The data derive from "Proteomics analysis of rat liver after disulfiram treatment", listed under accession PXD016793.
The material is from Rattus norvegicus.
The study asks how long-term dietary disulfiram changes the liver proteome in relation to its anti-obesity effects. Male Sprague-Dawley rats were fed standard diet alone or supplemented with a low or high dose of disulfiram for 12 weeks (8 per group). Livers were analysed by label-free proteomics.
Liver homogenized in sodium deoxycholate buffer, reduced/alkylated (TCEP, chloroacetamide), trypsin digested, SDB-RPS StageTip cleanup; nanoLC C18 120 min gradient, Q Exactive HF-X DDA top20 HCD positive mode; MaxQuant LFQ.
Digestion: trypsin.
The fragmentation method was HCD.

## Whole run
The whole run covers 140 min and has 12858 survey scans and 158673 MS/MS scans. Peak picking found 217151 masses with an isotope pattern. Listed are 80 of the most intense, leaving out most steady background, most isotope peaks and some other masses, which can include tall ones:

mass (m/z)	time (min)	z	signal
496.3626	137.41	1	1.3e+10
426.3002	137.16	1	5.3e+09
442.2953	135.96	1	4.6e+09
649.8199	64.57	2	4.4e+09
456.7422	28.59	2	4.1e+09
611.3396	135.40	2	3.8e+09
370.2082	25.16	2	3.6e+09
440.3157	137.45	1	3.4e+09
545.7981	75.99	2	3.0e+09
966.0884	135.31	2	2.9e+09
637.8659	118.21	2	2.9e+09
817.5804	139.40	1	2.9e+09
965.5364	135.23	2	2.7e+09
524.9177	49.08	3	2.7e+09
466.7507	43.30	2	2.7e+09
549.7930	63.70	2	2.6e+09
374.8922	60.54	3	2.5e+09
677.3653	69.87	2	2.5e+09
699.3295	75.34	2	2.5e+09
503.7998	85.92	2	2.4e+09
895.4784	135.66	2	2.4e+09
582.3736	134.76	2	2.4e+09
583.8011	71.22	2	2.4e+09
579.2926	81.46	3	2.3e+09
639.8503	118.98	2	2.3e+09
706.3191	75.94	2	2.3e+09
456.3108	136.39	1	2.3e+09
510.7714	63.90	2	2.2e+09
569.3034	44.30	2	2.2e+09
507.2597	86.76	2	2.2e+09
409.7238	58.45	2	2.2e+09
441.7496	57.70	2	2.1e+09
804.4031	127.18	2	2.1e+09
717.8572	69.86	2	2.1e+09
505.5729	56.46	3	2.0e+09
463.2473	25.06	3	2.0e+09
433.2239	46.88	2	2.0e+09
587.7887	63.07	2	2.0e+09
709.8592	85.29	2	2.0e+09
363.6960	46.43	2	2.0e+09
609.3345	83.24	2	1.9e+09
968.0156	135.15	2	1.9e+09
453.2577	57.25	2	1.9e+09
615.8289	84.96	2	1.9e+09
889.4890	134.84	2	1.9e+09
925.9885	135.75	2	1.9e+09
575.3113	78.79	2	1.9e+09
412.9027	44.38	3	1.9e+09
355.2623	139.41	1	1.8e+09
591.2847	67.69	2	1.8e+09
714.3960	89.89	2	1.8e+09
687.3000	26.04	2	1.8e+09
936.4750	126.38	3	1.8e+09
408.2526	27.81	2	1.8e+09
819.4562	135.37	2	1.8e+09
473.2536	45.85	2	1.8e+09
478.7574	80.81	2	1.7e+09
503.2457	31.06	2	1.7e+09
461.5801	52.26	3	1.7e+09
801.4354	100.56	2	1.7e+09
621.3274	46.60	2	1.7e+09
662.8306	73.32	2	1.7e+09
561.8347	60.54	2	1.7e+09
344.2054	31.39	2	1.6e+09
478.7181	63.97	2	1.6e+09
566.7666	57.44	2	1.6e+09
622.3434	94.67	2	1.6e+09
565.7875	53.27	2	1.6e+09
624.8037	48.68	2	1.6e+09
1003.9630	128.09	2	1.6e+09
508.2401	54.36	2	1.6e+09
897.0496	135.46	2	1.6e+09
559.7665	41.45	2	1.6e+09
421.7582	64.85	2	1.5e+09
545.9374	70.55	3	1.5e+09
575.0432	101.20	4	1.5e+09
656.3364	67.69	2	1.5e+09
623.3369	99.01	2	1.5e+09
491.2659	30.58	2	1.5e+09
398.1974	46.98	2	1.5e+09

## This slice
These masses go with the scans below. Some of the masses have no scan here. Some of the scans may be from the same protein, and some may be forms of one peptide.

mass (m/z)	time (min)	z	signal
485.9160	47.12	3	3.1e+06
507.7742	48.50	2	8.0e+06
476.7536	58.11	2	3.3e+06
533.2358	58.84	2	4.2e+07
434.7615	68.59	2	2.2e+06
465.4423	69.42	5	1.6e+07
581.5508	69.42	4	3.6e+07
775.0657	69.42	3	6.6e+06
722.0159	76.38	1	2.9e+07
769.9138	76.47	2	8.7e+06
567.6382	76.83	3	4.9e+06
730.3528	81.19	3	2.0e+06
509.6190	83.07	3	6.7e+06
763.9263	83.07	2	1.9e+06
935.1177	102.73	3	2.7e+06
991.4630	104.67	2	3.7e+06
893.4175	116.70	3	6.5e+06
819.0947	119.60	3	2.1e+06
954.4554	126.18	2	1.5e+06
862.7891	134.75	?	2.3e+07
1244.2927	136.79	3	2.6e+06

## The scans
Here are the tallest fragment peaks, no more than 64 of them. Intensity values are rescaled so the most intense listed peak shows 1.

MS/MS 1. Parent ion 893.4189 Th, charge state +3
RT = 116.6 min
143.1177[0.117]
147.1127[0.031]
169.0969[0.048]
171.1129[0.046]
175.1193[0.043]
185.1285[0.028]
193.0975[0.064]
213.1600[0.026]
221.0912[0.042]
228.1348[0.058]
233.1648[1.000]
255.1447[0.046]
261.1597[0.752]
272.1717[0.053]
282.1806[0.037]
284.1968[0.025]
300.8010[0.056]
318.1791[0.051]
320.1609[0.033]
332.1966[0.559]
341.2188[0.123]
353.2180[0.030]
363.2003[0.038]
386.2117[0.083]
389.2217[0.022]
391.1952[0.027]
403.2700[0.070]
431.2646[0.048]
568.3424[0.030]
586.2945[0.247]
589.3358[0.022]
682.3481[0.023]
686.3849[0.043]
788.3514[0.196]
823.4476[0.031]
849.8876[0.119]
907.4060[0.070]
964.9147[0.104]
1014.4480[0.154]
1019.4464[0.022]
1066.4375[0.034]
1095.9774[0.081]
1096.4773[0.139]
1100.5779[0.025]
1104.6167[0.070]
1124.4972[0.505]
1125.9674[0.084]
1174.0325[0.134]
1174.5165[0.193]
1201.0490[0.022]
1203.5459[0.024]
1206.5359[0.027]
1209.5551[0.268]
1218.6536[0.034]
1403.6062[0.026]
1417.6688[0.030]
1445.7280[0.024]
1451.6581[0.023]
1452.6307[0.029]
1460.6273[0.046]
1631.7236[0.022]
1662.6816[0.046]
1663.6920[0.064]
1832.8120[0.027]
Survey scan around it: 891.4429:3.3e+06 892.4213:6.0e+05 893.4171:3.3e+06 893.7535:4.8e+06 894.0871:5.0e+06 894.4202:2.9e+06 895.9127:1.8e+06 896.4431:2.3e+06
Likeliest peptide: FIAVGYVDDTEFVRYDSDAENPR (prob. 99%)
From: Major histocompatibility complex class I (RT1.Alu, Q95577)
Peaks accounted for:
  143.12 int AV-CO
  171.11 int AV
  175.12 y1
  185.13 int IA
  193.10 int GY-CO
  221.09 int GY
  228.13 int AVG
  233.16 a2
  255.14 y2-NH3
  261.16 b2
  272.17 y2
  284.20 int IAV
  320.16 int VGY
  332.20 b3
  341.22 int IAVG
  386.21 y3
  391.20 int AVGY
  403.27 a4
  431.26 b4
  586.29 y5
  788.35 y7
  849.89 y14 2+
  907.41 y15 2+
  964.91 y16 2+
  1014.45 y17 2+
  1066.44 y9
  1095.98 y18 2+
  1096.48 y18 2+ 13C
  1124.50 y19 2+
  1174.03 y20 2+
  1209.56 y21 2+
  1451.66 y12-NH3

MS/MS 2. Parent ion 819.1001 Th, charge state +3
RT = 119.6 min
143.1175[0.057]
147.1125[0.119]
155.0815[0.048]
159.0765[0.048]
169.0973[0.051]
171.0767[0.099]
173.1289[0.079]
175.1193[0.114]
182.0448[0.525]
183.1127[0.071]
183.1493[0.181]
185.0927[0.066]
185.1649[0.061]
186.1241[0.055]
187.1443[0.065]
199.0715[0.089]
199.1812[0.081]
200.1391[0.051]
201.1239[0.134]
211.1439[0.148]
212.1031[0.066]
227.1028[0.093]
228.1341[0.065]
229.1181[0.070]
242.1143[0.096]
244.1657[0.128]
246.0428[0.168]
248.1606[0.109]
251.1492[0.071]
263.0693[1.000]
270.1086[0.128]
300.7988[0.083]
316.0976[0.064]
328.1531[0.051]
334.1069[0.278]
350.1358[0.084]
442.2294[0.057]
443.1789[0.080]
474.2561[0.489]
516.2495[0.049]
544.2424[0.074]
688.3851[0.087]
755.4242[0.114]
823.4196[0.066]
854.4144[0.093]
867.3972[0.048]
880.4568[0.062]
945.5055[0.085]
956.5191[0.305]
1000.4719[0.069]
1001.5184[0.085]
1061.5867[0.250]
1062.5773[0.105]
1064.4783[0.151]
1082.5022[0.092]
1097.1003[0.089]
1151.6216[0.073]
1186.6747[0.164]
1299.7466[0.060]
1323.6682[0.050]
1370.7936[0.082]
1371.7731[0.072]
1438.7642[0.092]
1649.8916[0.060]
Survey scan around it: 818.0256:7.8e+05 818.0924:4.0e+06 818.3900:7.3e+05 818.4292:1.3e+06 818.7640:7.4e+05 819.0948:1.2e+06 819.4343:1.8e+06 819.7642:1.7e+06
Likeliest peptide: DM(+15.99)APLPESEVALGKDVVTLPETK (prob. 90%)
From: Microtubule-associated protein 4 (Map4, Q5M7W5)
Peaks accounted for:
  147.11 y1
  169.10 int AP
  173.13 int VT-CO
  183.11 int VT-H2O
  183.15 int PL-CO
  186.12 int GK
  199.07 b2-CH4SO
  201.12 int VT
  211.14 int PL
  227.10 int PE
  229.12 y4-NH3 2+
  248.16 y2
  263.07 b2
  270.11 b3-CH4SO
  316.10 b3-H2O
  328.15 int PET
  334.11 b3
  443.18 int PESE
  474.26 y4
  516.25 a5
  544.24 b5
  688.39 y6
  956.52 y18 2+
  1061.59 y20 2+
  1097.10 y21 2+
  1186.67 y11
  1299.75 y12
  1370.79 y13

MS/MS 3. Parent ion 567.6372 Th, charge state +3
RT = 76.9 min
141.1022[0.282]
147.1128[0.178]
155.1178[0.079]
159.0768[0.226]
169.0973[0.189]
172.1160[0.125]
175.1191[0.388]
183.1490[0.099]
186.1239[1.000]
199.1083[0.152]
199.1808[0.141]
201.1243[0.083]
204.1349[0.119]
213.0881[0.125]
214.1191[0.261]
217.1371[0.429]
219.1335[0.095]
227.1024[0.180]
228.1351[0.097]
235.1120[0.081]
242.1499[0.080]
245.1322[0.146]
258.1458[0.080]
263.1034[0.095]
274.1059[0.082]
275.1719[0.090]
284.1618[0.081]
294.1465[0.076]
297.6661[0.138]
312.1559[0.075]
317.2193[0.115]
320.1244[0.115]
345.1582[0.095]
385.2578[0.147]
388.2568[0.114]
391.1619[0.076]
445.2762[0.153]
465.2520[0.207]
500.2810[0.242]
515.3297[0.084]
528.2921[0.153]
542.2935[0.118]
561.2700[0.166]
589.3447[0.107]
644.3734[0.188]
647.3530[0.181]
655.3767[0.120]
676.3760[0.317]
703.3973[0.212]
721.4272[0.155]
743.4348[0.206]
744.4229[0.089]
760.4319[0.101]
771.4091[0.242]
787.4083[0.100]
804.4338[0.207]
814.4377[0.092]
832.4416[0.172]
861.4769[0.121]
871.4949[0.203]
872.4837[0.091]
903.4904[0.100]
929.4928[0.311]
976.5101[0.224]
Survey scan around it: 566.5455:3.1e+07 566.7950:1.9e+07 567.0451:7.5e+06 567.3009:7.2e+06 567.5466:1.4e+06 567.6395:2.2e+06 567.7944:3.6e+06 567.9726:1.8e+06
Likeliest peptide: VKDM(+15.99)APLPESEVALGK via the M+1 peak (prob. 99%)
From: Microtubule-associated protein 4 (Map4, Q5M7W5)
Peaks accounted for:
  147.11 y1
  186.12 y2-H2O
  204.13 y2
  317.22 y3
  388.26 y4
  465.25 y9 2+
  561.27 b5
  703.40 y7
  771.41 b7
  814.44 y8-H2O
  832.44 y8
  929.49 y9

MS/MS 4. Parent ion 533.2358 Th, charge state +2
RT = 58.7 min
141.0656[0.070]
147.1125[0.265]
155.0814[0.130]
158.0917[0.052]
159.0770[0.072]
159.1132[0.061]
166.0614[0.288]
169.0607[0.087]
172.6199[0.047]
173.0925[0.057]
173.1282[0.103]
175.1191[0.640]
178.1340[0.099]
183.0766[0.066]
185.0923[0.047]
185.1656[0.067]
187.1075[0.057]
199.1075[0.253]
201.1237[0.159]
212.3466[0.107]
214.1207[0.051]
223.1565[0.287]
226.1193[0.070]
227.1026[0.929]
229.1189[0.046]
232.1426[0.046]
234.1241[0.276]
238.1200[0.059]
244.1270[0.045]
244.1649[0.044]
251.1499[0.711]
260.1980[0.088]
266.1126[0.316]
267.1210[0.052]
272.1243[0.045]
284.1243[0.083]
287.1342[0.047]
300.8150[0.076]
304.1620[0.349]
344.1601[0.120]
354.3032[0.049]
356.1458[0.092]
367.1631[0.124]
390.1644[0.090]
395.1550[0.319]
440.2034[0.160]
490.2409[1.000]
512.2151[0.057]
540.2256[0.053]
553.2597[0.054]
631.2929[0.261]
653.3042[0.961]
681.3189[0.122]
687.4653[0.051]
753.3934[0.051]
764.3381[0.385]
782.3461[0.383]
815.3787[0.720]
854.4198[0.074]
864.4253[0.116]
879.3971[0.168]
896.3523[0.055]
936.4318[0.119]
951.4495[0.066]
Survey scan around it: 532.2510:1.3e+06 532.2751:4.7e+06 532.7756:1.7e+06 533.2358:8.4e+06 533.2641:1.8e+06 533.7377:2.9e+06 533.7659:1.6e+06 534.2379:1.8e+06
Likeliest peptide: EGPEYWER (prob. 99%)
From: Major histocompatibility complex class I (RT1.Alu, Q95577)
Peaks accounted for:
  155.08 int GP
  158.09 y1-NH3
  159.08 a2
  169.06 b2-H2O
  175.12 y1
  199.11 int PE-CO
  227.10 int PE
  266.11 b3-H2O
  284.12 b3
  287.13 y2-NH3
  304.16 y2
  390.16 int PEY
  395.16 b4-H2O
  440.20 y6 2+
  490.24 y3
  653.30 y4
  764.34 y5-H2O
  782.35 y5
  879.40 y6

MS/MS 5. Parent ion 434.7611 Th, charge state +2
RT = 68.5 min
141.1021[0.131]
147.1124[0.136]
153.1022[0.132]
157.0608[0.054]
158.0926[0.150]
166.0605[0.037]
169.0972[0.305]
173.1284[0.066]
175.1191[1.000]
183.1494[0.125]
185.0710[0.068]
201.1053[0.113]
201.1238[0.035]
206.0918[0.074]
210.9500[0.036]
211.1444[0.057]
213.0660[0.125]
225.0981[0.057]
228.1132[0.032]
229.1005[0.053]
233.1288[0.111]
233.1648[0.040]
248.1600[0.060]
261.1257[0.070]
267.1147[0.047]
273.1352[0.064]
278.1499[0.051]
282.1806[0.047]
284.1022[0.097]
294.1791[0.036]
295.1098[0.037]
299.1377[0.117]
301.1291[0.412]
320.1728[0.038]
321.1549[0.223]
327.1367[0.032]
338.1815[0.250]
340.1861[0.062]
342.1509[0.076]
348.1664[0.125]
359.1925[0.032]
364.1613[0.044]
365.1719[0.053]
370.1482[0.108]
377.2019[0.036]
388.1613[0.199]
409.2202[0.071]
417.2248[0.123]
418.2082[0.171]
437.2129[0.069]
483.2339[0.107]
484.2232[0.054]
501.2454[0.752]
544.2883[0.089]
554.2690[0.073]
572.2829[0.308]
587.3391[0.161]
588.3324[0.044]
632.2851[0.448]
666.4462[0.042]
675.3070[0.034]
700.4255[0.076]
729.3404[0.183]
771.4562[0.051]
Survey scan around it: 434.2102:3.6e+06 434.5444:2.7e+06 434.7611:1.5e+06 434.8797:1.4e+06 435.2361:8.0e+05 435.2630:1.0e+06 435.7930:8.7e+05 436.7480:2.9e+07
Likeliest peptide: PALPLETK (prob. 80%)
From: Microtubule-associated protein 4 (Map4, Q5M7W5), if the peptide is right
Peaks accounted for:
  141.10 a2
  147.11 y1
  169.10 b2
  248.16 y2
  282.18 b3
  359.19 y3-H2O
  377.20 y3
  587.34 y5
  700.43 y6
  771.46 y7

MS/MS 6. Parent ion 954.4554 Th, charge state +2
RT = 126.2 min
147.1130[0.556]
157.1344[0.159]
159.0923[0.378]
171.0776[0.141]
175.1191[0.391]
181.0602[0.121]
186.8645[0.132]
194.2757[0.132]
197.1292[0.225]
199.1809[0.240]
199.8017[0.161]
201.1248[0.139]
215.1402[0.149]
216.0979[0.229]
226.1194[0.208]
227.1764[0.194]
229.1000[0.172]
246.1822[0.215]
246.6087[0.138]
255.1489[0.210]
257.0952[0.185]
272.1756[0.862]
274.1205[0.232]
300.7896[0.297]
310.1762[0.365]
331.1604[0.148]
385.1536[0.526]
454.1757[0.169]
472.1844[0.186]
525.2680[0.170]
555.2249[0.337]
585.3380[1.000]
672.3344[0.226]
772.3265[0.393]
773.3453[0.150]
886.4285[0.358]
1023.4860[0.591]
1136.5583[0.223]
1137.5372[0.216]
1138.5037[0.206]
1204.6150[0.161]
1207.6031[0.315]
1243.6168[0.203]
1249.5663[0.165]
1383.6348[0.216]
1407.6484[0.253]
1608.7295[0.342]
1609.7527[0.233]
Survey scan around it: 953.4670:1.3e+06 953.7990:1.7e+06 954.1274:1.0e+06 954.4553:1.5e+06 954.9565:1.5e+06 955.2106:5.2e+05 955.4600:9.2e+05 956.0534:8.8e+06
Likeliest peptide: C(+57.02)LQ(-17.03)STQAIHDVFSQYK (prob. 75%)
From: Actin-histidine N-methyltransferase (Setd3, G3V6U9), if the peptide is right
Peaks accounted for:
  147.11 y1
  274.12 b2
  310.18 y2
  385.15 b3
  454.18 b4-H2O
  472.18 b4
  525.27 y4
  555.22 b5-H2O
  672.33 y5
  772.33 b7
  886.43 y7
  1023.49 y8
  1207.60 y10
  1383.63 b12

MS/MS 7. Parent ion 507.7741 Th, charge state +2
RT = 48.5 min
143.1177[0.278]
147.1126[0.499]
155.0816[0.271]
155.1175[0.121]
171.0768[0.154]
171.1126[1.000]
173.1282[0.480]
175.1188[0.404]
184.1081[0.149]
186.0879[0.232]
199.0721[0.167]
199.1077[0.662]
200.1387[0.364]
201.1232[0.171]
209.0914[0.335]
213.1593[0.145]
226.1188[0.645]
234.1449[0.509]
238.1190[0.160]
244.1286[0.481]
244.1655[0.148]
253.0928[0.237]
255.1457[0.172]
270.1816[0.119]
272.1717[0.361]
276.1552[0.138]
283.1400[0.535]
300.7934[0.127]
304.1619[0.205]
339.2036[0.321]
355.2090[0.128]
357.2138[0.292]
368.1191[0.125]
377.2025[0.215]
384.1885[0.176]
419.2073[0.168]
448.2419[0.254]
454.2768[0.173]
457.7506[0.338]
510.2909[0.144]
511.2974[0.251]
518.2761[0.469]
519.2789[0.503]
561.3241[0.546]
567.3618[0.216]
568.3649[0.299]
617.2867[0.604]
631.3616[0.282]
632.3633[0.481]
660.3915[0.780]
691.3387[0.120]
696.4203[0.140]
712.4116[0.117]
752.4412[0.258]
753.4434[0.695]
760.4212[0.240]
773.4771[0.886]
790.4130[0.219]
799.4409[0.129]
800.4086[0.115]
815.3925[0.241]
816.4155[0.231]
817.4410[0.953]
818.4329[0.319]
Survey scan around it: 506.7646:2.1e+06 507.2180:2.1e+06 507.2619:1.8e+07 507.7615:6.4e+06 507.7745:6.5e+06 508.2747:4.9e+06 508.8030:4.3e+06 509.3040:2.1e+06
Likeliest peptide: TPGQIVM(+15.99)PR (prob. 99%)
From: Inosine triphosphate pyrophosphatase (Itpa, D3ZW55)
Peaks accounted for:
  171.11 a2
  175.12 y1
  199.11 b2
  238.12 b3-H2O
  255.15 y2-NH3
  272.17 y2
  355.21 y3-CH4SO
  384.19 b4
  419.21 y3
  454.28 y4-CH4SO
  518.28 y4
  567.36 y5-CH4SO
  631.36 y5
  752.44 y7-CH4SO

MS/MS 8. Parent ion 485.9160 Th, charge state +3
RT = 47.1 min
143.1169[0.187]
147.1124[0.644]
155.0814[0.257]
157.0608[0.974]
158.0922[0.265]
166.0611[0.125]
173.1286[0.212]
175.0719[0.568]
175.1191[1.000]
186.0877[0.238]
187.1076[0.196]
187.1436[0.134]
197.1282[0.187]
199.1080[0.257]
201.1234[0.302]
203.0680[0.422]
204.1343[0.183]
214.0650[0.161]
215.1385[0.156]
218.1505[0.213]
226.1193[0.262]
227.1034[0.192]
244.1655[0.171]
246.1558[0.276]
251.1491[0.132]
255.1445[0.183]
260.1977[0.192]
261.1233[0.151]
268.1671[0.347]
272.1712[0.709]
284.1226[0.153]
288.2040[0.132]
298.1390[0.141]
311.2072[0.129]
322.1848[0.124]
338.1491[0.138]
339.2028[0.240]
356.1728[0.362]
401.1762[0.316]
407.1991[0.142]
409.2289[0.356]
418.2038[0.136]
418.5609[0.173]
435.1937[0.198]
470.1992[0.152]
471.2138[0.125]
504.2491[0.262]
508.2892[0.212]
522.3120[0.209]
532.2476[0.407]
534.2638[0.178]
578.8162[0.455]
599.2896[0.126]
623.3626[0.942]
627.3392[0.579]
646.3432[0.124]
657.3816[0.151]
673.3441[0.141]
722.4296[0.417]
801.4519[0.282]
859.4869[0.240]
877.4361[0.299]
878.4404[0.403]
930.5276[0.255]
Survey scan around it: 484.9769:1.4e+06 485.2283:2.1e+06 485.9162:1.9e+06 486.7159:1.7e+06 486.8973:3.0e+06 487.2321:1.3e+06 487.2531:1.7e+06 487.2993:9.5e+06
Likeliest peptide: SDPPEAHVTLHPR (prob. 99%)
From: Major histocompatibility complex class I (RT1.Alu, Q95577) (or a close relative)
Peaks accounted for:
  158.09 y1-NH3
  175.07 a2
  175.12 y1
  203.07 b2
  255.14 y2-NH3
  272.17 y2
  298.14 int PEA
  409.23 y3
  418.56 y11 3+
  522.31 y4
  532.25 int PPEAH
  534.26 int PEAHV
  578.82 y10 2+
  623.36 y5
  627.34 y11 2+
  722.43 y6
  859.49 y7
  930.53 y8

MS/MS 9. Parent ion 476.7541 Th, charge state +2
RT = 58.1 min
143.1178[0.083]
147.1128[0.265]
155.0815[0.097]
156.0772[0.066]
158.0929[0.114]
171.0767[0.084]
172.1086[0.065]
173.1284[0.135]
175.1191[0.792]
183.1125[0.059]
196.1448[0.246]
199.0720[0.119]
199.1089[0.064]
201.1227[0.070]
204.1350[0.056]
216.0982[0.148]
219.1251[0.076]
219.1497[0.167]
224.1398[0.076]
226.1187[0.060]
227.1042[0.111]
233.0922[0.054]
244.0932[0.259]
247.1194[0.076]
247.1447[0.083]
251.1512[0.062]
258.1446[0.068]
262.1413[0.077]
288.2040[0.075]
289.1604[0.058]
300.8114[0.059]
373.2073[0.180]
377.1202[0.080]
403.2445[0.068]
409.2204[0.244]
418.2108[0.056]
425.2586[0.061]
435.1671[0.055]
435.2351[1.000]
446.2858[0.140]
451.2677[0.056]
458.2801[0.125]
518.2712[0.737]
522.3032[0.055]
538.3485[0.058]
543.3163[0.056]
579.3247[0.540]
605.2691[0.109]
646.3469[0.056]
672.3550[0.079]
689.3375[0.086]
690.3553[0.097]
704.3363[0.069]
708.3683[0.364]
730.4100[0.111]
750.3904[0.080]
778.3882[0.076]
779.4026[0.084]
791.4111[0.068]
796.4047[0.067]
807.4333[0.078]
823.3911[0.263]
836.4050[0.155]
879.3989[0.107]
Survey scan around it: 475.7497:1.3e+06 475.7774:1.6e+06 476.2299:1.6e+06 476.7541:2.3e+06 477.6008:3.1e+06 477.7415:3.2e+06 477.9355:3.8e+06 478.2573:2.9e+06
Likeliest peptide: FVRDM(+15.99)IR (prob. 99%)
From: 60S ribosomal protein L36 (Rpl36l3, D3ZZ95)
Peaks accounted for:
  158.09 y1-NH3
  175.12 y1
  219.15 a2
  247.14 b2
  288.20 y2
  403.24 b3
  418.21 y3-NH3
  435.24 y3
  518.27 b4
  689.34 y5-NH3
  750.39 a6
  778.39 b6

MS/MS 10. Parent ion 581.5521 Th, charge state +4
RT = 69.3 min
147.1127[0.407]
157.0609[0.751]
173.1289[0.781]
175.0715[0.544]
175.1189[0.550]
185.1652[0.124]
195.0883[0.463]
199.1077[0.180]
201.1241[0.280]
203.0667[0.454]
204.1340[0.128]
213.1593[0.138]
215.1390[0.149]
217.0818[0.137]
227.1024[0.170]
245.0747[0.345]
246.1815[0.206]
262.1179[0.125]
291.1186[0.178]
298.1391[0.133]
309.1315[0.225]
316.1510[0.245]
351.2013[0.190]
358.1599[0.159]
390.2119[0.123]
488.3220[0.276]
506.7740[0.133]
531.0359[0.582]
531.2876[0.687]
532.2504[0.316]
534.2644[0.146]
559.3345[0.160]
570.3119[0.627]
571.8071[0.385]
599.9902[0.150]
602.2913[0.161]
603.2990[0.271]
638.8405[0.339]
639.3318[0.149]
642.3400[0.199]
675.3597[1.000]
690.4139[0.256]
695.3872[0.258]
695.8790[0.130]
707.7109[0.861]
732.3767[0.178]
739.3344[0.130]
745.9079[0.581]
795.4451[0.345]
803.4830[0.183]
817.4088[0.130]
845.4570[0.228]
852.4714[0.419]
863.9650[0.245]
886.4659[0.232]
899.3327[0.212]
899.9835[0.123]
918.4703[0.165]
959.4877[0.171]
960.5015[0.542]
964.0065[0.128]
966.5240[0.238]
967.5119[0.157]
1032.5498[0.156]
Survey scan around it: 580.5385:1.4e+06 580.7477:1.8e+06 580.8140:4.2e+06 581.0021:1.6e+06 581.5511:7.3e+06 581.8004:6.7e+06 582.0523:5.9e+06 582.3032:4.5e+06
Against scan 8, the neutral mass is about 867.45 Da heavier. Shared peaks include that scan's b2 and y1. Moved by the same mass, divided by the ion's charge: that scan's y11 3+ to 707.71 (y19 3+ here).
Likeliest peptide: SDPPEAHVTLHPRPEGDVTLR (prob. 99%)
From: Major histocompatibility complex class I (RT1.Alu, Q95577) (or a close relative)
Peaks accounted for:
  175.07 a2
  175.12 y1
  203.07 b2
  298.14 int PEA
  316.15 int DVT
  488.32 y4
  506.77 y18 4+
  531.04 y19 4+
  531.29 y19 4+ 13C
  532.25 int PPEAH
  534.26 int PEAHV
  570.31 y10 2+
  599.99 y16 3+
  638.84 y11 2+
  675.36 y18 3+
  695.39 y12 2+
  707.71 y19 3+
  745.91 y13 2+
  795.45 y14 2+
  863.97 y15 2+
  886.47 y8
  964.01 y17 2+

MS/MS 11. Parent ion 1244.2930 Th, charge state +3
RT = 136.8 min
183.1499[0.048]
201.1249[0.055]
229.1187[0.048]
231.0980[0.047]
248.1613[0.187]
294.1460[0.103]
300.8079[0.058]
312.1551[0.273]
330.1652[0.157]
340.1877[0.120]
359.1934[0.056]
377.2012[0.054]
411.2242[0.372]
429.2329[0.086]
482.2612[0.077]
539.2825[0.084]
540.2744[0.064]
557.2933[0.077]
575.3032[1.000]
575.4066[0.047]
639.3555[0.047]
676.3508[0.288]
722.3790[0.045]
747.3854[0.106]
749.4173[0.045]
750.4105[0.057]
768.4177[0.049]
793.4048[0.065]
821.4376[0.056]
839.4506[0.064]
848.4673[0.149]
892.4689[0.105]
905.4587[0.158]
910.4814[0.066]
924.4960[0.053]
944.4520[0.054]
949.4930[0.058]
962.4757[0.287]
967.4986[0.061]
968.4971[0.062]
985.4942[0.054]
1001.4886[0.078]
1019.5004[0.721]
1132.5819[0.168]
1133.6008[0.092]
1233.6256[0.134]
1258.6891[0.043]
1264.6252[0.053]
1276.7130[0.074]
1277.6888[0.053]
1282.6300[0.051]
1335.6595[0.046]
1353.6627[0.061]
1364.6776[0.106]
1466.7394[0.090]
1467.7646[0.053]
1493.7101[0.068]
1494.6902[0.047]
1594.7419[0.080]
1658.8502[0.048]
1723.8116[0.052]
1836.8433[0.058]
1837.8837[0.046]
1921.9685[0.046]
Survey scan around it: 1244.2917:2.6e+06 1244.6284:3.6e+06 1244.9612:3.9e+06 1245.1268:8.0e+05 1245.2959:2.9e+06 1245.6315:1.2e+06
Likeliest peptide: EVTVPLEAAGPLVSDMTAILETEMTLGGGTATPTETK (prob. 99%)
From: Microtubule-associated protein 4 (Map4, Q5M7W5)
Peaks accounted for:
  201.12 a2
  229.12 b2
  231.10 int ET
  248.16 y2
  312.16 b3-H2O
  330.17 b3
  340.19 int PLE
  359.19 y3-H2O
  377.20 y3
  411.22 b4-H2O
  429.23 b4
  482.26 int PLEAA
  539.28 int PLEAAG
  557.29 y5-H2O
  575.30 y5
  676.35 y6
  747.39 y7
  750.41 b7-H2O
  768.42 b7
  821.44 b8-H2O
  839.45 b8
  892.47 b9-H2O
  905.46 y9
  910.48 b9
  944.45 y10-H2O
  949.49 b10-H2O
  962.48 y10
  967.50 b10
  968.50 b10 13C
  1001.49 y11-H2O
  1019.50 y11
  1132.58 y12
  1233.63 y13
  1258.69 b13-H2O
  1276.71 b13
  1364.68 y14
  1493.71 y15
  1594.74 y16
  1723.81 y17

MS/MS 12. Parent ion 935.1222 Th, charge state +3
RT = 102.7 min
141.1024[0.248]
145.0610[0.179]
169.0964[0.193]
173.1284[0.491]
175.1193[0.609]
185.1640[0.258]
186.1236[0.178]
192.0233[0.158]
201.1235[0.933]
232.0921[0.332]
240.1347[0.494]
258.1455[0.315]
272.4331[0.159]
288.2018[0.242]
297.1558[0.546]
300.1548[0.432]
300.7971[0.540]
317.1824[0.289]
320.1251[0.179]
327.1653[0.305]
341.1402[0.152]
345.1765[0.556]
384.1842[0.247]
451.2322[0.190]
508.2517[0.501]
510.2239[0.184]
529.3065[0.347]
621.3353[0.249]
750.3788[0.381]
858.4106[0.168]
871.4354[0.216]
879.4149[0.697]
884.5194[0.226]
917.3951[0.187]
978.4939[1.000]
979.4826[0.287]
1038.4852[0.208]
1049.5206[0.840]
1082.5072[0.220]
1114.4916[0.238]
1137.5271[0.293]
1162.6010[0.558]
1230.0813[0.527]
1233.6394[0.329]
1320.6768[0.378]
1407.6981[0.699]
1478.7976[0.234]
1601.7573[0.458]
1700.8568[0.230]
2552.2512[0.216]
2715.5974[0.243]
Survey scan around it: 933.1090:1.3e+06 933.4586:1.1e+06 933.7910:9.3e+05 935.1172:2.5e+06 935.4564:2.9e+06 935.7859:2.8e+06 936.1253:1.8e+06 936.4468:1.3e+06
Likeliest peptide: ISGSPAQSSC(+57.02)QVGHSSALAVEELGFER (prob. 90%)
From: Ubiquitin carboxyl-terminal hydrolase MINDY (Mindy3, A6JM32)
Peaks accounted for:
  141.10 int PA-CO
  145.06 int SG
  169.10 int PA
  173.13 a2
  175.12 y1
  201.12 b2
  232.09 int SGS
  240.13 b3-H2O
  258.15 b3
  297.16 int PAQ
  300.15 int AVE
  317.18 a4
  327.17 b4-H2O
  345.18 b4
  384.18 int SPAQ
  451.23 y3
  508.25 y4
  621.34 y5
  750.38 y6
  879.41 y7
  978.49 y8
  1038.49 y19 2+
  1049.52 y9
  1137.53 y21-NH3 2+
  1162.60 y10
  1230.08 y23 2+
  1233.64 y11
  1320.68 y12
  1407.70 y13
  1700.86 y16

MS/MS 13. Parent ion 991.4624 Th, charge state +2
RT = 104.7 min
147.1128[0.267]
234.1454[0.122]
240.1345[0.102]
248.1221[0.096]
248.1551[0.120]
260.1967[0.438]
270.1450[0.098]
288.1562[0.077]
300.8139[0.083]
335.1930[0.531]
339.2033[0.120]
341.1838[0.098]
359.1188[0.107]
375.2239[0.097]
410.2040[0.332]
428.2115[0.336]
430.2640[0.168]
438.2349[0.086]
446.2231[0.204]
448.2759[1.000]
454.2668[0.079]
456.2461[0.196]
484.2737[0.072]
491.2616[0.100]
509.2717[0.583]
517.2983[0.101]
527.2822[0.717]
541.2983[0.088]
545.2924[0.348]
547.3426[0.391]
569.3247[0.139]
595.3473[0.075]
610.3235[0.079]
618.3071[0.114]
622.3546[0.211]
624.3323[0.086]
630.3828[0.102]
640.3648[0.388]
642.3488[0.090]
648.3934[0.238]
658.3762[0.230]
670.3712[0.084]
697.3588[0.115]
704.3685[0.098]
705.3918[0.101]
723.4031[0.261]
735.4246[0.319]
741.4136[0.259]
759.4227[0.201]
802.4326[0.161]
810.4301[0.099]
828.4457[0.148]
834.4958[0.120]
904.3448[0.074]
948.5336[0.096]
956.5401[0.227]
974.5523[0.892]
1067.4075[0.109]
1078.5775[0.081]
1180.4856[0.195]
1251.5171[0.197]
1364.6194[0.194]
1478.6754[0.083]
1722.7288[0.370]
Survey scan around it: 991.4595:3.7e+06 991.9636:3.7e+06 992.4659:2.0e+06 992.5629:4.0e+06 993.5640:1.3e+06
Likeliest peptide: (-17.03)-QDAYDGRDYIALNEDLK (prob. 99%)
From: Major histocompatibility complex class I (RT1.Alu, Q95577)
Peaks accounted for:
  147.11 y1
  260.20 y2
  375.22 y3
  618.31 y5
  802.43 y7
  904.34 b8
  1067.41 b9
  1078.58 y9
  1180.49 b10
  1251.52 b11
  1364.62 b12
  1478.68 b13
  1722.73 b15

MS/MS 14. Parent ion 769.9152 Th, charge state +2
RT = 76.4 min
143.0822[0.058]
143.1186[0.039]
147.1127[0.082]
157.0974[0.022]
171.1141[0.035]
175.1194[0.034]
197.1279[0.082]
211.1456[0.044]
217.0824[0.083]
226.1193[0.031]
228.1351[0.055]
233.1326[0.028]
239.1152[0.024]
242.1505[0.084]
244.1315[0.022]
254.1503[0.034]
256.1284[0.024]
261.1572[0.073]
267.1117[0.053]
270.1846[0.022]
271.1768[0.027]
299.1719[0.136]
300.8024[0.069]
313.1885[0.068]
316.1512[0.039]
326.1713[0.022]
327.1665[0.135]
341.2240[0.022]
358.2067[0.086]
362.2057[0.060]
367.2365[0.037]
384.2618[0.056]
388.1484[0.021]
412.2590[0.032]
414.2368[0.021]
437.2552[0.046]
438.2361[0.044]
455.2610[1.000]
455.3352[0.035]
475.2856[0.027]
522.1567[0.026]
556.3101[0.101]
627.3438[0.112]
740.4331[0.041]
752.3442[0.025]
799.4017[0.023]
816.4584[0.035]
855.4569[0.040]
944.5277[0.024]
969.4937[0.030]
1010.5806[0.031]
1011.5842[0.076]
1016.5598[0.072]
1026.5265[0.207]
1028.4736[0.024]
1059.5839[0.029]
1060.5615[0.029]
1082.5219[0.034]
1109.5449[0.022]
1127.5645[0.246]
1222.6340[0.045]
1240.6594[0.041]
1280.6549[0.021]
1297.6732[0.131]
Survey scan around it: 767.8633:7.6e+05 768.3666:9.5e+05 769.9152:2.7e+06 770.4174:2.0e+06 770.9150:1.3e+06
Likeliest peptide: AAVGLTGNDIATPPNK (prob. 99%)
From: Microtubule-associated protein 4 (Map4, Q5M7W5)
Peaks accounted for:
  143.08 b2
  143.12 int AV-CO
  147.11 y1
  157.10 int VG
  171.11 int AV
  228.14 int AVG
  242.15 b3
  244.13 y2-NH3
  261.16 y2
  271.18 a4
  299.17 b4
  358.21 y3
  384.26 a5
  388.15 int TGND
  412.26 b5
  438.24 y4-NH3
  455.26 y4
  556.31 y5
  627.34 y6
  740.43 y7
  799.40 b9
  855.46 y8
  969.49 y9
  1026.53 y10
  1109.54 y11-H2O
  1127.56 y11
  1222.63 y12-H2O
  1240.66 y12
  1280.65 y13-NH3
  1297.67 y13

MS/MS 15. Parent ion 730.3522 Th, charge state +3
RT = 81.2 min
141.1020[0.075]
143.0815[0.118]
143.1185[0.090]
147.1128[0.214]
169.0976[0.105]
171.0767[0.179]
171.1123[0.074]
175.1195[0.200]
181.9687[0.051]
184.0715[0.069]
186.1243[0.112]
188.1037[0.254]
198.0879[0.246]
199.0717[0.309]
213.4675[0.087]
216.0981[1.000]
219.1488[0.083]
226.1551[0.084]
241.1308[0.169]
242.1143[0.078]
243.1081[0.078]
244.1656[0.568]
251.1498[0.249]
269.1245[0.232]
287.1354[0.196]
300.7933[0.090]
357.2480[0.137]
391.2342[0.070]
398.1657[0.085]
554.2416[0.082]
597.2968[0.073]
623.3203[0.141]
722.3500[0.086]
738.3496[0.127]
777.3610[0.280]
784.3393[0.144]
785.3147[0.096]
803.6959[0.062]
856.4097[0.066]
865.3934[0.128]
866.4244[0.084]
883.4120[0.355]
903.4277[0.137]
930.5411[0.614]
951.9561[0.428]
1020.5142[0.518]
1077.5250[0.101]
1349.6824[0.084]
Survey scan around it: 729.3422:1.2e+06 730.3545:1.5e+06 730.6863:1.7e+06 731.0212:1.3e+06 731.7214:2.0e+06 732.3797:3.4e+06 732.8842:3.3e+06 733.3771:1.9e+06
Likeliest peptide: NTAPPTEEETVPGKDMTFPK (prob. 99%)
From: Microtubule-associated protein 4 (Map4, Q5M7W5)
Peaks accounted for:
  141.10 int AP-CO
  147.11 y1
  169.10 int AP
  186.12 int GK
  188.10 a2
  198.09 b2-H2O
  199.07 b2-NH3
  216.10 b2
  226.16 y2-H2O
  244.17 y2
  269.12 b3-H2O
  287.14 b3
  391.23 y3
  554.24 int PPTEE
  623.32 y5
  738.35 y6
  903.43 y16 2+
  951.96 y17 2+
  1020.51 y9
  1349.68 y12

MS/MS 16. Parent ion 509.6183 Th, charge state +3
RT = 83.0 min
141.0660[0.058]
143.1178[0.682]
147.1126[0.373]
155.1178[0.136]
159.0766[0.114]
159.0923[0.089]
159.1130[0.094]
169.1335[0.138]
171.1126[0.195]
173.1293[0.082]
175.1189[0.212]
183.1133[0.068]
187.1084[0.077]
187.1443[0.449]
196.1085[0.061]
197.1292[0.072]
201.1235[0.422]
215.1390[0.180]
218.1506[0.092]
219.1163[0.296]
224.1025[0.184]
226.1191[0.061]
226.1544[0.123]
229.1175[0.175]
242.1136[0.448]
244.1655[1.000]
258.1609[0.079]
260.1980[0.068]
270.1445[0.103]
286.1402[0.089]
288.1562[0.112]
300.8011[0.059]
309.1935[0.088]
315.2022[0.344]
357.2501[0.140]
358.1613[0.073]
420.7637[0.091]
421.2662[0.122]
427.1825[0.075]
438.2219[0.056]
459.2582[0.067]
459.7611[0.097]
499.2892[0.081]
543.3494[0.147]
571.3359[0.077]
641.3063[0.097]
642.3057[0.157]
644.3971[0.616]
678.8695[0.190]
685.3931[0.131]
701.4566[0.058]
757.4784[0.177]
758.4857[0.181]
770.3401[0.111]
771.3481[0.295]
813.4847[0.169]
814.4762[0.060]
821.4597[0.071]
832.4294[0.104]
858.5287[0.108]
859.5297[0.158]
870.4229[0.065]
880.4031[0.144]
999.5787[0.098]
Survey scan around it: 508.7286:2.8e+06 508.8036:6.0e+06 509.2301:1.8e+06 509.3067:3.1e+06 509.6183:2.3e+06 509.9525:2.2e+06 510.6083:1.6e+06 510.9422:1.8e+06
Likeliest peptide: AVDLESVKEQLPAK (prob. 99%)
From: Microtubule-associated protein 4 (Map4, Q5M7W5)
Peaks accounted for:
  143.12 a2
  147.11 y1
  171.11 b2
  201.12 y2-NH3
  218.15 y2
  286.14 b3
  315.20 y3
  358.16 int DLE
  499.29 int KEQL
  678.87 y12 2+
  685.39 y6
  813.48 y7
  999.58 y9

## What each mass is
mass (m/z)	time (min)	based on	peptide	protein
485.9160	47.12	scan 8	SDPPEAHVTLHPR	RT1.Alu (or a close relative)
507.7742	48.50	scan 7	TPGQIVM(+15.99)PR	Itpa
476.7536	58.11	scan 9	FVRDM(+15.99)IR	Rpl36l3
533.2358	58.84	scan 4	EGPEYWER	RT1.Alu
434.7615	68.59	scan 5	PALPLETK (uncertain)	Map4, if the peptide is right
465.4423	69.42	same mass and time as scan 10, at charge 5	SDPPEAHVTLHPRPEGDVTLR	RT1.Alu (or a close relative)
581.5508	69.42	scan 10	SDPPEAHVTLHPRPEGDVTLR	RT1.Alu (or a close relative)
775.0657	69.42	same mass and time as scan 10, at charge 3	SDPPEAHVTLHPRPEGDVTLR	RT1.Alu (or a close relative)
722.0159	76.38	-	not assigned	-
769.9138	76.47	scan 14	AAVGLTGNDIATPPNK	Map4
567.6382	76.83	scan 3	VKDM(+15.99)APLPESEVALGK via the M+1 peak	Map4
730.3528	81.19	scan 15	NTAPPTEEETVPGKDMTFPK	Map4
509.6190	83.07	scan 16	AVDLESVKEQLPAK	Map4
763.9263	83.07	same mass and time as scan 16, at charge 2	AVDLESVKEQLPAK	Map4
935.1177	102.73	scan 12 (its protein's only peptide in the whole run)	ISGSPAQSSC(+57.02)QVGHSSALAVEELGFER	Mindy3 (rests on one peptide)
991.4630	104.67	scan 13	(-17.03)-QDAYDGRDYIALNEDLK	RT1.Alu
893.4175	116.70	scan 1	FIAVGYVDDTEFVRYDSDAENPR	RT1.Alu
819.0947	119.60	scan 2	DM(+15.99)APLPESEVALGKDVVTLPETK	Map4
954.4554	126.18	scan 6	C(+57.02)LQ(-17.03)STQAIHDVFSQYK (uncertain)	Setd3, if the peptide is right
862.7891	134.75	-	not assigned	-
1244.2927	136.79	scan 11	EVTVPLEAAGPLVSDMTAILETEMTLGGGTATPTETK	Map4

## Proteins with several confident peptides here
- Scans 1, 4, 8, 10 and 13: 5 peptides of Major histocompatibility complex class I (RT1.Alu, Q95577). These scans cover residues 43-65, 76-83, 136-152 and 203-223 of its 365 residues. 2 of the peptides could also come from a close relative.
- Scans 2, 3, 11, 14, 15 and 16: 6 peptides of Microtubule-associated protein 4 (Map4, Q5M7W5). These scans cover residues 226-239, 334-353, 434-470, 474-498 and 648-663 of its 1057 residues. Scan 5 may belong here too.